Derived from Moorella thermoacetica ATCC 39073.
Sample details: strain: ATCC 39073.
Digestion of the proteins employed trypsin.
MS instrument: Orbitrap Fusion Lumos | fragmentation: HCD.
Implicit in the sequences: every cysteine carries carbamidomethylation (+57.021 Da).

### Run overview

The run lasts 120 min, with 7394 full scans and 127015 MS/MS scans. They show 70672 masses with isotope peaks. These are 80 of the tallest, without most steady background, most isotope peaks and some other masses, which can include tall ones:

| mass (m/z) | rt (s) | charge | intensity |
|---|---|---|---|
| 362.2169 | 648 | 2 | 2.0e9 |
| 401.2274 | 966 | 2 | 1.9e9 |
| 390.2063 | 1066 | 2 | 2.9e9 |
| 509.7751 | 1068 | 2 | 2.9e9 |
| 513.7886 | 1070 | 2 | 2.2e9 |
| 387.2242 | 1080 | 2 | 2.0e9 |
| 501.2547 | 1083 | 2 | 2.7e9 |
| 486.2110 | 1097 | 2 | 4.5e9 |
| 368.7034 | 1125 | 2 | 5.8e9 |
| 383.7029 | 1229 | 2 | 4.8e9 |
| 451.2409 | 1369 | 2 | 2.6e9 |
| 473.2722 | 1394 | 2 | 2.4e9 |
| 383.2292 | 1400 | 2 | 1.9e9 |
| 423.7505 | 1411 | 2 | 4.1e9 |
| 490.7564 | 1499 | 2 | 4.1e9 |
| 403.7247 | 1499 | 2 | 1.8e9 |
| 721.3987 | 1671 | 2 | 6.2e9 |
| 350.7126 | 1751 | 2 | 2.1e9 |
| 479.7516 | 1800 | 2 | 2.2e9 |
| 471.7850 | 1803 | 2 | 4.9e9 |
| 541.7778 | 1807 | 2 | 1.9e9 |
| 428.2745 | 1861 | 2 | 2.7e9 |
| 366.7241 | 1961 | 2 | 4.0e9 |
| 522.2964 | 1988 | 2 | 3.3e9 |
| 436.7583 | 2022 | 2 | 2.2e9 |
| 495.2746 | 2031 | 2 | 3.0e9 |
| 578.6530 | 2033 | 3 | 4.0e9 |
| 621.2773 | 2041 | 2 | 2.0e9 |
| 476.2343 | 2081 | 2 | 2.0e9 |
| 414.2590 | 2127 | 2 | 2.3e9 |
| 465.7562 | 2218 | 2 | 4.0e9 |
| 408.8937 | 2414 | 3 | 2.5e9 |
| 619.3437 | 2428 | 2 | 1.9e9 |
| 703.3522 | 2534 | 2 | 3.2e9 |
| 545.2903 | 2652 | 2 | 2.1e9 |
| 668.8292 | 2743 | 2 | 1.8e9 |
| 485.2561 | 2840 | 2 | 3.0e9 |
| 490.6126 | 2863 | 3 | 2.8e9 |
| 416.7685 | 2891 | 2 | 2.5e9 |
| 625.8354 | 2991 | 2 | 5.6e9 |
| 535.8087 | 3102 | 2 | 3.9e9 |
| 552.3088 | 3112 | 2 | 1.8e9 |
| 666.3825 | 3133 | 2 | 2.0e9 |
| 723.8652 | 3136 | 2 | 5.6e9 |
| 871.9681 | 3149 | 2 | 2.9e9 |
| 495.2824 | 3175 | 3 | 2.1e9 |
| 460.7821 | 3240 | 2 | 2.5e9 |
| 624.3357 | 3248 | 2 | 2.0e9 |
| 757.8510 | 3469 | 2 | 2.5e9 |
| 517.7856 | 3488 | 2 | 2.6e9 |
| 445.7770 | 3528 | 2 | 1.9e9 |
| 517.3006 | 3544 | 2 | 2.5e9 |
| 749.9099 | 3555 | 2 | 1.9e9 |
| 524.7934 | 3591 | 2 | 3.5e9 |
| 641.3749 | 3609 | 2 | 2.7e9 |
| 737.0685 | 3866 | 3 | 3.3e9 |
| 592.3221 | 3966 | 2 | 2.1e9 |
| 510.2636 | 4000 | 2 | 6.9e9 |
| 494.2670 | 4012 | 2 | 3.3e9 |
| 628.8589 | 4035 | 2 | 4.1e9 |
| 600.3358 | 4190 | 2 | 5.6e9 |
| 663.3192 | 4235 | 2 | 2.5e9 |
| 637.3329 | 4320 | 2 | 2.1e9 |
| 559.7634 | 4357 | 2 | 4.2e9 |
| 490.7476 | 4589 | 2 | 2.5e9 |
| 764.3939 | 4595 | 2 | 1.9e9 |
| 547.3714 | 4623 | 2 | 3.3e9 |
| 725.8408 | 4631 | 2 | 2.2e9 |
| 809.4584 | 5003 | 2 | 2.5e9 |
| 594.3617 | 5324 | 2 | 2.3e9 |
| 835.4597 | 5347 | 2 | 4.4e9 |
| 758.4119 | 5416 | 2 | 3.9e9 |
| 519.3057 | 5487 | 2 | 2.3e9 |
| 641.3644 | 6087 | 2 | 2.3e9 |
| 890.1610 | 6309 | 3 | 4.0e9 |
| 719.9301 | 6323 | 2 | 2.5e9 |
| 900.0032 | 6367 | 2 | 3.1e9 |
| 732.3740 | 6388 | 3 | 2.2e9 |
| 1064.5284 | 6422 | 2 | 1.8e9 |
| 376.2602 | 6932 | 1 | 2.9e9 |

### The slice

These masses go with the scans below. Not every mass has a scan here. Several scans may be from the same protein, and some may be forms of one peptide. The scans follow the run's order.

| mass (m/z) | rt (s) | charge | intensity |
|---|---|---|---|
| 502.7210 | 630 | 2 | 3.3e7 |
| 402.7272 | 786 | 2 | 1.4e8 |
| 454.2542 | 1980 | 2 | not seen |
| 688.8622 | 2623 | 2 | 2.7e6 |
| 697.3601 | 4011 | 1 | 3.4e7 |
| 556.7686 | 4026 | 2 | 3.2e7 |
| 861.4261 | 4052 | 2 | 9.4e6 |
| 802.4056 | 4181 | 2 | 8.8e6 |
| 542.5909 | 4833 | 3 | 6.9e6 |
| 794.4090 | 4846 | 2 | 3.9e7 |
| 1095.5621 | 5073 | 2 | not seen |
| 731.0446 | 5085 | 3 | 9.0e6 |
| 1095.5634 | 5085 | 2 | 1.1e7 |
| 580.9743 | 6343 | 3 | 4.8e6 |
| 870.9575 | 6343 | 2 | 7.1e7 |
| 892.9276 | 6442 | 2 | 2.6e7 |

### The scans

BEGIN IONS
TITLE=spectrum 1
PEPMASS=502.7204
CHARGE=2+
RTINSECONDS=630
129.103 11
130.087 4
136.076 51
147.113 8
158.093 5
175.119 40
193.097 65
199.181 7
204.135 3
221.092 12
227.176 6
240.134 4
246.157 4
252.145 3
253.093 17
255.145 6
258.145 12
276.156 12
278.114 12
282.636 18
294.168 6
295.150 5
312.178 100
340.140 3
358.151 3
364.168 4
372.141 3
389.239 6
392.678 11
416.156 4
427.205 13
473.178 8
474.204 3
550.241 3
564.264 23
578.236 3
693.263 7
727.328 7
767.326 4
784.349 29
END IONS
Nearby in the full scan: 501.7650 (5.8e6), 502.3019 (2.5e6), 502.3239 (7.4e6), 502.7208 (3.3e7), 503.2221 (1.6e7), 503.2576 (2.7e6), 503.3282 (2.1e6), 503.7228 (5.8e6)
What each peak is: [(136.076, "immonium Y"), (158.093, "y1-NH3+"), (175.119, "y1+"), (193.097, "a2+"), (221.092, "b2+"), (253.093, "int. HD"), (278.114, "b3+"), (282.636, "y4++"), (294.168, "y2-H2O+"), (295.150, "y2-NH3+"), (312.178, "y2+"), (358.151, "int. GYH"), (364.168, "y5++"), (392.678, "y6++"), (416.156, "int. YHD"), (427.205, "y3+"), (473.178, "int. GYHD"), (550.241, "a5+"), (564.264, "y4+"), (578.236, "b5+"), (693.263, "b6+"), (727.328, "y5+"), (767.326, "y6-NH3+"), (784.349, "y6+")]
Peptide matches:
  GYGYHDHR 0.99

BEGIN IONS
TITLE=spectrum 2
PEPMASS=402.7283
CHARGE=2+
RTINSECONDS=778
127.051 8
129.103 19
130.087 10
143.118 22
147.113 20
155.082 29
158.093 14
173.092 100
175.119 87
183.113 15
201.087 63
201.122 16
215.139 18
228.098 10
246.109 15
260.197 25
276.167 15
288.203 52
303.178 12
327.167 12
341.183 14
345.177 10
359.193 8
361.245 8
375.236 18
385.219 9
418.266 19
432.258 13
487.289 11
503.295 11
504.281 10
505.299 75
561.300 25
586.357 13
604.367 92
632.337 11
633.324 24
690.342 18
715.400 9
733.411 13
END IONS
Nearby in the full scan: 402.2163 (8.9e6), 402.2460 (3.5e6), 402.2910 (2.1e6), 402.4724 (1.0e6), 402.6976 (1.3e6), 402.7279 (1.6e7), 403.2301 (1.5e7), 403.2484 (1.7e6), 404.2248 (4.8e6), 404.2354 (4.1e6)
What each peak is: [(129.103, "y1-H2O+"), (130.087, "y1-NH3+"), (147.113, "y1+"), (173.092, "a2+"), (201.087, "b2+"), (201.122, "y4-NH3++"), (215.139, "int. TL"), (228.098, "int. SGT-H2O"), (246.109, "int. SGT"), (260.197, "y2+"), (345.177, "int. VSGT"), (359.193, "int. SGTL"), (361.245, "y3+"), (418.266, "y4+"), (487.289, "y5-H2O+"), (505.299, "y5+"), (586.357, "y6-H2O+"), (604.367, "y6+"), (715.400, "y7-H2O+"), (733.411, "y7+")]
Peptide matches:
  AEVSGTLK 0.99

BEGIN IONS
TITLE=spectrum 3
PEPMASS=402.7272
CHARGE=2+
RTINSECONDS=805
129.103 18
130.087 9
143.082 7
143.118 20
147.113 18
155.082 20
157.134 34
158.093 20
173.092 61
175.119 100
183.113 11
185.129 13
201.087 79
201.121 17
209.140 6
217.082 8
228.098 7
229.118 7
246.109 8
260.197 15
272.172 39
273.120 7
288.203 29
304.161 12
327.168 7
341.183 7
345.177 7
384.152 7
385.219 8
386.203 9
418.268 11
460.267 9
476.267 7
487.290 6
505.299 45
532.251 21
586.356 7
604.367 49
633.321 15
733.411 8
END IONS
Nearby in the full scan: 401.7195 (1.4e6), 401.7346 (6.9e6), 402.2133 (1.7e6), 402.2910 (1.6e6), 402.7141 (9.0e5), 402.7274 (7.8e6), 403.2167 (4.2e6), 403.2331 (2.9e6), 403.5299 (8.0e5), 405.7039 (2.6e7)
Same precursor as scan 2 and at about the same time. Shared peaks include scan 2's b2+, y1+, y2+, y4+, y5+, y6+ and y7+.
What each peak is: [(129.103, "y1-H2O+"), (130.087, "y1-NH3+"), (147.113, "y1+"), (173.092, "a2+"), (201.087, "b2+"), (201.121, "y4-NH3++"), (228.098, "int. SGT-H2O"), (229.118, "int. EV"), (246.109, "int. SGT"), (260.197, "y2+"), (345.177, "int. VSGT"), (418.268, "y4+"), (487.290, "y5-H2O+"), (505.299, "y5+"), (586.356, "y6-H2O+"), (604.367, "y6+"), (733.411, "y7+")]
Peptide matches:
  AEVSGTLK 0.99

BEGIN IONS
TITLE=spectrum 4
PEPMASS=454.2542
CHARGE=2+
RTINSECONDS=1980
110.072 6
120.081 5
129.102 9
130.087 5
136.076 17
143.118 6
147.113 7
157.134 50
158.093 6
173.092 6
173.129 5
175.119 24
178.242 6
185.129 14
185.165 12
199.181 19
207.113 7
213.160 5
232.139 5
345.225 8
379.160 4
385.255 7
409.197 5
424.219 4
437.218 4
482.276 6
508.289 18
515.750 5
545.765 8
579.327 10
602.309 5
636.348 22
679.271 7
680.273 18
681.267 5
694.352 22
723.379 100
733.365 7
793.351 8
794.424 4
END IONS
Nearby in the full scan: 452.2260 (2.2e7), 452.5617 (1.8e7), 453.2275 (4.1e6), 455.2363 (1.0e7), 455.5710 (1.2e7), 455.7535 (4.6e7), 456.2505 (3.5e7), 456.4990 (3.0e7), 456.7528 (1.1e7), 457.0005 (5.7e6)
What each peak is: [(136.076, "immonium Y"), (157.134, "a2+"), (158.093, "y1-NH3+"), (175.119, "y1+"), (185.129, "b2+"), (232.139, "y2+"), (345.225, "y3+"), (379.160, "int. SGAY"), (508.289, "y4+"), (579.327, "y5+"), (636.348, "y6+"), (723.379, "y7+")]
Peptide matches:
  ALSGAYLGR 0.99

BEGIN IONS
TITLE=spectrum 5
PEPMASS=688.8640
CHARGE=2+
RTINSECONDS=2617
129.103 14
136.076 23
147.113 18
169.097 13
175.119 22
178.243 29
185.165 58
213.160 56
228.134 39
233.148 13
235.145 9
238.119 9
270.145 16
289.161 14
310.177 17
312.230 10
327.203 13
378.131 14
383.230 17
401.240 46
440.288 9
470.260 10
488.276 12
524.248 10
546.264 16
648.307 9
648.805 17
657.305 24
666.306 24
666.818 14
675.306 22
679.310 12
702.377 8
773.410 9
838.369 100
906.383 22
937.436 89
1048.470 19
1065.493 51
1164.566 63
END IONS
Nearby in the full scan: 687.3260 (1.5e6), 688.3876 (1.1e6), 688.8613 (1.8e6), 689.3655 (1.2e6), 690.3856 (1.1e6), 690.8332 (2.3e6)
What each peak is: [(136.076, "immonium Y"), (175.119, "y1+"), (185.165, "a2+"), (213.160, "b2+"), (228.134, "int. VQ"), (289.161, "y2+"), (312.230, "b3+"), (327.203, "int. VVQ"), (440.288, "b4+"), (524.248, "y8-H2O++"), (546.264, "y4+"), (675.306, "y5+"), (838.369, "y6+"), (937.436, "y7+"), (1048.470, "y8-NH3+"), (1065.493, "y8+"), (1164.566, "y9+")]
Peptide matches:
  LVVQVYEQENR 0.99

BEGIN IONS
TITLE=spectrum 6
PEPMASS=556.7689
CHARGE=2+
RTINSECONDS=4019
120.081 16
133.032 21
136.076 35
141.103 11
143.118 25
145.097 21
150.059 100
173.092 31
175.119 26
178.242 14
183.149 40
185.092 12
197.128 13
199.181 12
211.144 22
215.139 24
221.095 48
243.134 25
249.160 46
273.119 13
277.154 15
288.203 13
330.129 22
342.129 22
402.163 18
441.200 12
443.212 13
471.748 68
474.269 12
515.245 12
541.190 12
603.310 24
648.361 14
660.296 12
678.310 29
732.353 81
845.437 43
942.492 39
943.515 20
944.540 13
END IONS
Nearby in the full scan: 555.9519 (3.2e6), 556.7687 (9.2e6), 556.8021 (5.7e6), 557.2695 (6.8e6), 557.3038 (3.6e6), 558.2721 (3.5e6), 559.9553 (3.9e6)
What each peak is: [(136.076, "immonium Y"), (150.059, "y1+"), (221.095, "y2+"), (249.160, "a2+"), (273.119, "int. SGQ"), (277.154, "b2+"), (402.163, "int. SGQE"), (660.296, "b6-H2O+"), (678.310, "b6+")]
Peptide matches:
  LYSGQEITAM 0.80

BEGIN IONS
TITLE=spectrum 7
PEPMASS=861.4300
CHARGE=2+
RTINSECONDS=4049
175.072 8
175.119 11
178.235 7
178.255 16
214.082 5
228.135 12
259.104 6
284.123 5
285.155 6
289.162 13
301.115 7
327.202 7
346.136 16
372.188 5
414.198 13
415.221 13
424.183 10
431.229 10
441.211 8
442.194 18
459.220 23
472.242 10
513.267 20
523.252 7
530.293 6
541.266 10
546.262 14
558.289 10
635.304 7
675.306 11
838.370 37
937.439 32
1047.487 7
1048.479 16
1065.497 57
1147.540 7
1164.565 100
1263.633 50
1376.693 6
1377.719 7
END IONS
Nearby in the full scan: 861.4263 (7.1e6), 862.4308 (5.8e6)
Compared with scan 5, this peptide measures about 345.13 Da heavier. Recurring here: that scan's y1+, y2+, y4+, y5+, y6+, y7+, y8+ and y9+. Shifted by that mass: that scan's b2+ to 558.289 (b6+ here).
What each peak is: [(175.072, "b2+"), (175.119, "y1+"), (214.082, "b3-H2O+"), (228.135, "int. NL"), (259.104, "int. SGN"), (285.155, "int. GNL"), (289.162, "y2+"), (327.202, "int. NLV"), (346.136, "b4+"), (372.188, "int. SGNL"), (441.211, "b5-H2O+"), (442.194, "b5-NH3+"), (459.220, "b5+"), (530.293, "a6+"), (541.266, "b6-NH3+"), (546.262, "y4+"), (558.289, "b6+"), (675.306, "y5+"), (838.370, "y6+"), (937.439, "y7+"), (1047.487, "y8-H2O+"), (1048.479, "y8-NH3+"), (1065.497, "y8+"), (1147.540, "y9-NH3+"), (1164.565, "y9+"), (1263.633, "y10+")]
Peptide matches:
  SSGNLVVQVYEQENR 0.99

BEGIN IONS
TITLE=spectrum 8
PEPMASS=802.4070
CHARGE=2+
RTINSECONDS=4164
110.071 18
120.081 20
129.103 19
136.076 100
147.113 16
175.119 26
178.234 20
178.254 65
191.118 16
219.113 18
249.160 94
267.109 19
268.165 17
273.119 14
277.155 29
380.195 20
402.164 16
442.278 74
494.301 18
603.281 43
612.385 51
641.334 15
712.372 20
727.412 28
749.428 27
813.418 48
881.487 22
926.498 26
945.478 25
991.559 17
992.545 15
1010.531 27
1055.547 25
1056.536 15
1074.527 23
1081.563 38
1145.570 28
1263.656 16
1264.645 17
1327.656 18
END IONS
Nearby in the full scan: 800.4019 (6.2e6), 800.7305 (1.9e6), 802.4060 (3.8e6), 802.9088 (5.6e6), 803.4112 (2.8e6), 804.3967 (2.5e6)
What each peak is: [(129.103, "y1-H2O+"), (136.076, "immonium Y"), (147.113, "y1+"), (249.160, "a2+"), (273.119, "int. SGQ"), (277.155, "b2+"), (402.164, "int. SGQE"), (494.301, "y4+"), (641.334, "y5+"), (712.372, "y6+"), (813.418, "y7+"), (926.498, "y8+"), (945.478, "b9-H2O+"), (1055.547, "y9+"), (1263.656, "y12-CH4SO+"), (1327.656, "y12+")]
Peptide matches:
  LYSGQEITAM[Oxidation]YLAK 0.99
Further peaks fit a co-eluting peptide: FAAGLAEAM[Oxidation]DAVPGIR, 2+, precursor 802.91. Ions: y1+ 175.119, b2+ 219.113, y4+ 442.278, y6+ 612.385, y7+ 727.412, y10+ 1074.527, y11+ 1145.570

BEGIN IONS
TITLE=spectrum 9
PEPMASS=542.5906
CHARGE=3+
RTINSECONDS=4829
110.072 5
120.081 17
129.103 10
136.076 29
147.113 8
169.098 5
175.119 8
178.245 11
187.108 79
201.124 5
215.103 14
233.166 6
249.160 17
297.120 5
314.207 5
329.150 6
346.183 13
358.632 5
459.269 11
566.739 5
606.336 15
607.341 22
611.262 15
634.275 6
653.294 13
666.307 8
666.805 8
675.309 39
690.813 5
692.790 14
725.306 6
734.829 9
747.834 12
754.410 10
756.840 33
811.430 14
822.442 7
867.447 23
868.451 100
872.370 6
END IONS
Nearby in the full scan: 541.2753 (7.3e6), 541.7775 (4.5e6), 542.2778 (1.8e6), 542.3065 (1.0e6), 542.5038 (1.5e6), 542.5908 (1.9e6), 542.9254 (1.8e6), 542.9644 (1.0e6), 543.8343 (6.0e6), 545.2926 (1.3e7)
What each peak is: [(129.103, "y1-H2O+"), (136.076, "immonium Y"), (147.113, "y1+"), (201.124, "y2-NH3+"), (249.160, "a2+"), (314.207, "y3-NH3+"), (346.183, "b3-H2O+"), (666.307, "y12-H2O++"), (666.805, "y12-NH3++"), (675.309, "y12++"), (747.834, "y13-H2O++"), (756.840, "y13++")]
Peptide matches:
  LYSGQEITAMYLAK with a calcium ion in place of two protons (+37.947 Da); the site is not settled 0.40

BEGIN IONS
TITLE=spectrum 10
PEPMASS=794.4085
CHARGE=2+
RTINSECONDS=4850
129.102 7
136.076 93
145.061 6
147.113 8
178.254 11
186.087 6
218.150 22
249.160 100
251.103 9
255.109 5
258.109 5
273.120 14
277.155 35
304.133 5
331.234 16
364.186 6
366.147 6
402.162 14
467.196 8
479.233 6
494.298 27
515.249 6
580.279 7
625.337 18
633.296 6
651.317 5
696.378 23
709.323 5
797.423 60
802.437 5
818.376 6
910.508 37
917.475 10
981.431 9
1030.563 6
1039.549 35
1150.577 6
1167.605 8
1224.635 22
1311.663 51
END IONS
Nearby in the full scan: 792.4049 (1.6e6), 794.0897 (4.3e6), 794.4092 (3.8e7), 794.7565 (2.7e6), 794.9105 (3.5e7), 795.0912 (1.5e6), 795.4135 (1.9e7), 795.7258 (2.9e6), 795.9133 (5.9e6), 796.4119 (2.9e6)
Relative to scan 8, the neutral mass is about 16.00 Da lighter. The peaks in common include scan 8's b2+, y1+ and y4+. Moved by the same mass: that scan's y5+ to 625.337, y6+ to 696.378, y7+ to 797.423, y8+ to 910.508, y9+ to 1039.549.
What each peak is: [(129.102, "y1-H2O+"), (136.076, "immonium Y"), (145.061, "int. SG"), (147.113, "y1+"), (186.087, "int. GQ"), (218.150, "y2+"), (249.160, "a2+"), (251.103, "int. YS"), (255.109, "int. SGQ-H2O"), (258.109, "int. QE"), (273.120, "int. SGQ"), (277.155, "b2+"), (304.133, "int. TAM"), (331.234, "y3+"), (364.186, "b3+"), (366.147, "int. AMY"), (402.162, "int. SGQE"), (467.196, "int. TAMY"), (479.233, "int. AMYL"), (494.298, "y4+"), (625.337, "y5+"), (696.378, "y6+"), (797.423, "y7+"), (910.508, "y8+"), (1039.549, "y9+"), (1150.577, "y10-NH3+"), (1167.605, "y10+"), (1224.635, "y11+"), (1311.663, "y12+")]
Peptide matches:
  LYSGQEITAMYLAK 0.99

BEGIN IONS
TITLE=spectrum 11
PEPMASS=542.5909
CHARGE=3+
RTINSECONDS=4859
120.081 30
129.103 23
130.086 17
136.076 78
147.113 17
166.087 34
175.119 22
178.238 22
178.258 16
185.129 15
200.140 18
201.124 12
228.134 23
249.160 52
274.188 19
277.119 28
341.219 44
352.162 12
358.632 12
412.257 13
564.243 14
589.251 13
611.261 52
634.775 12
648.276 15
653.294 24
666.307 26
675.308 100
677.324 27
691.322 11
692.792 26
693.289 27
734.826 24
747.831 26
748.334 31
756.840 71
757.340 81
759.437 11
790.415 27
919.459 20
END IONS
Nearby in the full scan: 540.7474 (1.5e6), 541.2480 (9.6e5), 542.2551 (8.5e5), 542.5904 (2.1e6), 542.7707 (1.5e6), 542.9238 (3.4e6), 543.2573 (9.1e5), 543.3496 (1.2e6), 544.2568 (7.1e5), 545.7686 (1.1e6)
What each peak is: [(129.103, "y1-H2O+"), (130.086, "y1-NH3+"), (136.076, "immonium Y"), (147.113, "y1+"), (200.140, "y2-H2O+"), (201.124, "y2-NH3+"), (249.160, "a2+"), (666.307, "y12-H2O++"), (675.308, "y12++"), (747.831, "y13-H2O++"), (748.334, "y13-NH3++"), (756.840, "y13++"), (757.340, "y13++ isotope")]
Peptide matches:
  LYSGQEITAMYLAK with a calcium ion in place of two protons (+37.947 Da) (unlocalised) 0.40

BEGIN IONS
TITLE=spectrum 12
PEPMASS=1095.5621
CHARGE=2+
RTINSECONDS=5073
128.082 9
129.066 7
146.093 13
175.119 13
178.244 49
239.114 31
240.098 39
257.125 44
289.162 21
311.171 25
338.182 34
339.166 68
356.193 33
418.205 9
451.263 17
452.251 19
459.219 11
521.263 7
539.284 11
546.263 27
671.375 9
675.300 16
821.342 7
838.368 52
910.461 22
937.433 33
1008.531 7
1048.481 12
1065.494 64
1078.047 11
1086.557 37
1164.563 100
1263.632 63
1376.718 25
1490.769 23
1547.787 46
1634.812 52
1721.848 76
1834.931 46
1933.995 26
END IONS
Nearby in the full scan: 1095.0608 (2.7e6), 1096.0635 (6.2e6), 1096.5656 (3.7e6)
Compared with scan 7, the neutral mass is about 468.26 Da heavier. Shared peaks include that scan's y2+, y4+, y5+, y6+, y7+, y8+, y9+ and y10+.
What each peak is: [(175.119, "y1+"), (239.114, "b2-H2O+"), (240.098, "b2-NH3+"), (257.125, "b2+"), (289.162, "y2+"), (338.182, "b3-H2O+"), (339.166, "b3-NH3+"), (356.193, "b3+"), (418.205, "y3+"), (451.263, "b4-H2O+"), (452.251, "b4-NH3+"), (539.284, "b5-NH3+"), (546.263, "y4+"), (675.300, "y5+"), (821.342, "y6-NH3+"), (838.368, "y6+"), (910.461, "b9-NH3+"), (937.433, "y7+"), (1065.494, "y8+"), (1086.557, "p-H2O++"), (1164.563, "y9+"), (1263.632, "y10+"), (1376.718, "y11+"), (1490.769, "y12+"), (1547.787, "y13+"), (1634.812, "y14+"), (1721.848, "y15+"), (1834.931, "y16+"), (1933.995, "y17+")]
Peptide matches:
  QQVLSSGNLVVQVYEQENR 0.99

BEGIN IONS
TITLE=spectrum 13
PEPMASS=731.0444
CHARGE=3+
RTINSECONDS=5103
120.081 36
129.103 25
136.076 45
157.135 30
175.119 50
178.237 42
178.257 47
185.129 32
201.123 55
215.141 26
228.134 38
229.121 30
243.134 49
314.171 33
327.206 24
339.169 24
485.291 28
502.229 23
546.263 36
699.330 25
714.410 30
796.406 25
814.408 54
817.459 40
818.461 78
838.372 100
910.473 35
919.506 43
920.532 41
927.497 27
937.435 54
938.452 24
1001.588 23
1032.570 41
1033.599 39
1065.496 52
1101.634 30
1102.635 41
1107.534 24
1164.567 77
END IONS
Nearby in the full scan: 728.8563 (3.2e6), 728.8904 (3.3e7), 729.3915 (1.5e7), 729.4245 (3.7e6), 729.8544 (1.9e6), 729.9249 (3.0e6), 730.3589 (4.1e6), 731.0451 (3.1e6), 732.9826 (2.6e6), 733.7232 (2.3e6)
What each peak is: [(136.076, "immonium Y"), (175.119, "y1+"), (339.169, "b3-NH3+"), (546.263, "y4+"), (814.408, "b8+"), (838.372, "y6+"), (910.473, "b9-NH3+"), (927.497, "b9+"), (937.435, "y7+"), (1065.496, "y8+"), (1164.567, "y9+")]
Peptide matches:
  QQVLSSGNLVVQVYEQENR isolated at M+1 0.90

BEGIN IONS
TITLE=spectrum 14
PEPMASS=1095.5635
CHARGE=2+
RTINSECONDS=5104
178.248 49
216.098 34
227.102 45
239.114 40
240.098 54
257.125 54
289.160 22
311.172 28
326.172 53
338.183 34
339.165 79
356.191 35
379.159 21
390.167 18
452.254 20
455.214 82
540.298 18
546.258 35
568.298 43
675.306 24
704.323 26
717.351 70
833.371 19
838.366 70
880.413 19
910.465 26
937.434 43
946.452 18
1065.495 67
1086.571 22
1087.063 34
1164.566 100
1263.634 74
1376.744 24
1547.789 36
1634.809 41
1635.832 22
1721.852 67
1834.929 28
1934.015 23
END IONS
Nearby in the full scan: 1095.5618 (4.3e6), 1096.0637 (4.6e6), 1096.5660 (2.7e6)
The same precursor as scan 12. Shared peaks include that scan's y9+, y10+, y11+, y13+, y14+, y15+, y16+ and y17+.
What each peak is: [(239.114, "b2-H2O+"), (240.098, "b2-NH3+"), (257.125, "b2+"), (289.160, "y2+"), (338.183, "b3-H2O+"), (339.165, "b3-NH3+"), (356.191, "b3+"), (452.254, "b4-NH3+"), (546.258, "y4+"), (675.306, "y5+"), (838.366, "y6+"), (910.465, "b9-NH3+"), (937.434, "y7+"), (1065.495, "y8+"), (1086.571, "p-H2O++"), (1087.063, "p-NH3++"), (1164.566, "y9+"), (1263.634, "y10+"), (1376.744, "y11+"), (1547.789, "y13+"), (1634.809, "y14+"), (1721.852, "y15+"), (1834.929, "y16+"), (1934.015, "y17+")]
Peptide matches:
  QQVLSSGNLVVQVYEQENR 0.99

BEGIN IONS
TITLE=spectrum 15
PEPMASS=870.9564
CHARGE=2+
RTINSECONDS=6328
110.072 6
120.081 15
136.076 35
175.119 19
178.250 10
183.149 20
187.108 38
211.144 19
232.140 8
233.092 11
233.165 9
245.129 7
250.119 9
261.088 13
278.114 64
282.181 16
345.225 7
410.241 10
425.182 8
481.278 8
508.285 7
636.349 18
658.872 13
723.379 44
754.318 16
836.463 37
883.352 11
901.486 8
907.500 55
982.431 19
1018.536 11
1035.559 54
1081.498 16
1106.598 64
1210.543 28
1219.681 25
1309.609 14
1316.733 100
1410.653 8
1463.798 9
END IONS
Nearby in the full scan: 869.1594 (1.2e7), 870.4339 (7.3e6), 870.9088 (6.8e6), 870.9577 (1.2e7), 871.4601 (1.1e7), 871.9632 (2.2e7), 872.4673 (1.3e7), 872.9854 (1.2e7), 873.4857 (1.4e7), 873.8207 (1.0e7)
Against scan 4, this peptide measures about 833.40 Da heavier. Recurring here: that scan's y1+, y2+, y3+, y4+, y6+ and y7+. Moved by the same mass: scan 4's b2+ to 1018.536 (b9+ here).
What each peak is: [(120.081, "immonium F"), (136.076, "immonium Y"), (175.119, "y1+"), (183.149, "int. PL-CO"), (211.144, "int. PL"), (232.140, "y2+"), (245.129, "int. FP"), (250.119, "a2+"), (261.088, "b2-NH3+"), (278.114, "b2+"), (282.181, "int. PLA"), (345.225, "y3+"), (410.241, "int. PLAQ"), (425.182, "b3+"), (481.278, "int. PLAQA"), (508.285, "y4+"), (636.349, "y6+"), (658.872, "y13++"), (723.379, "y7+"), (836.463, "y8+"), (907.500, "y9+"), (1018.536, "b9+"), (1035.559, "y10+"), (1106.598, "y11+"), (1219.681, "y12+"), (1316.733, "y13+"), (1463.798, "y14+")]
Peptide matches:
  YNFPLAQALSGAYLGR 0.99
Further peaks fit a co-eluting peptide: GTATTVEVVEGMEFDR, 2+, precursor 870.91. Ions: y6+ 754.318, y8+ 982.431, y9+ 1081.498, y10+ 1210.543, y11+ 1309.609, y12+ 1410.653

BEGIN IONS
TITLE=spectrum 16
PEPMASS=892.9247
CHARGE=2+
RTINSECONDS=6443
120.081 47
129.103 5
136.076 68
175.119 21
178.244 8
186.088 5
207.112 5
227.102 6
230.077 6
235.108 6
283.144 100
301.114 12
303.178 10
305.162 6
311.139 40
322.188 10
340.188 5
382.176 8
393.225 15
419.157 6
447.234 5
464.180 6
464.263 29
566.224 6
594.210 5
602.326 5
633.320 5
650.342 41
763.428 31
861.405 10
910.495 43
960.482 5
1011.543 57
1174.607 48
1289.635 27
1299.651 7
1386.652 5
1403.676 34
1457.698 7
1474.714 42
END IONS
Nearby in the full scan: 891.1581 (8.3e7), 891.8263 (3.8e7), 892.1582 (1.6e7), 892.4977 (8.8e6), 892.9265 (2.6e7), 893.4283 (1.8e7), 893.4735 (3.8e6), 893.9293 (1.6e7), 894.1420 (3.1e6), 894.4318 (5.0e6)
What each peak is: [(120.081, "immonium F"), (136.076, "immonium Y"), (175.119, "y1+"), (186.088, "int. AN"), (207.112, "int. YA-CO"), (230.077, "int. ND"), (235.108, "int. YA"), (283.144, "a2+"), (301.114, "int. AND"), (305.162, "y2-NH3+"), (311.139, "b2+"), (322.188, "y2+"), (382.176, "b3+"), (393.225, "y3+"), (447.234, "y4-NH3+"), (464.180, "int. YAND"), (464.263, "y4+"), (633.320, "y5-NH3+"), (650.342, "y5+"), (763.428, "y6+"), (910.495, "y7+"), (1011.543, "y8+"), (1174.607, "y9+"), (1289.635, "y10+"), (1386.652, "y11-NH3+"), (1403.676, "y11+"), (1457.698, "y12-NH3+"), (1474.714, "y12+")]
Peptide matches:
  FYANDYTFLWAAFR 0.99
Further peaks fit a co-eluting peptide: GVLDAVNNINAIIAPELVGSDALDQR, 3+, precursor 893.15. Ions: y2+ 303.178, y5+ 602.326, y8+ 861.405, y9+ 960.482, y12+ 1299.651

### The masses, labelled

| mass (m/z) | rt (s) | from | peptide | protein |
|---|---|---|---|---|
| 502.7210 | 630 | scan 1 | GYGYHDHR | Hydroxyneurosporene synthase (CrtC) (Q2RJC7) |
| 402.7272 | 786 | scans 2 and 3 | AEVSGTLK | Hydroxyneurosporene synthase (CrtC) (Q2RJC7) |
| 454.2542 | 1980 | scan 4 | ALSGAYLGR | Hydroxyneurosporene synthase (CrtC) (Q2RJC7) |
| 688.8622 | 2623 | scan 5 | LVVQVYEQENR | Hydroxyneurosporene synthase (CrtC) (Q2RJC7) |
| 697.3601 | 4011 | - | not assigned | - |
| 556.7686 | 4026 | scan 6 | LYSGQEITAM (uncertain) | Hydroxyneurosporene synthase (CrtC) (Q2RJC7), if the peptide is right |
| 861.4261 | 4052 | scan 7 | SSGNLVVQVYEQENR | Hydroxyneurosporene synthase (CrtC) (Q2RJC7) |
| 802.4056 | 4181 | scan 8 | LYSGQEITAM[Oxidation]YLAK | Hydroxyneurosporene synthase (CrtC) (Q2RJC7) |
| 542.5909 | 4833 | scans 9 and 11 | LYSGQEITAMYLAK and a calcium ion in place of two protons (+37.947 Da), position not fixed by the fragments (only a guess) | Hydroxyneurosporene synthase (CrtC) (Q2RJC7), if the peptide is right |
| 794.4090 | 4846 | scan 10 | LYSGQEITAMYLAK | Hydroxyneurosporene synthase (CrtC) (Q2RJC7) |
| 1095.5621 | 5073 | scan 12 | QQVLSSGNLVVQVYEQENR | Hydroxyneurosporene synthase (CrtC) (Q2RJC7) |
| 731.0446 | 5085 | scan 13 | QQVLSSGNLVVQVYEQENR isolated at M+1 | Hydroxyneurosporene synthase (CrtC) (Q2RJC7) |
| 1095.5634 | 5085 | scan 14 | QQVLSSGNLVVQVYEQENR | Hydroxyneurosporene synthase (CrtC) (Q2RJC7) |
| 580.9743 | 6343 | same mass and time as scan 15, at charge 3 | YNFPLAQALSGAYLGR | Hydroxyneurosporene synthase (CrtC) (Q2RJC7) |
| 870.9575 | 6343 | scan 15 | YNFPLAQALSGAYLGR | Hydroxyneurosporene synthase (CrtC) (Q2RJC7) |
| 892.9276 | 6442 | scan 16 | FYANDYTFLWAAFR | Hydroxyneurosporene synthase (CrtC) (Q2RJC7) |

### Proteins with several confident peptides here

- Scans 1, 2, 3, 4, 5, 7, 8, 10, 12, 13, 14, 15 and 16: 9 peptides of Hydroxyneurosporene synthase (CrtC) (Moth_1148, Q2RJC7). These scans cover residues 155-162, 172-179, 181-210, 214-227 and 230-248 of its 328 residues. Scans 6, 9 and 11 may belong here too.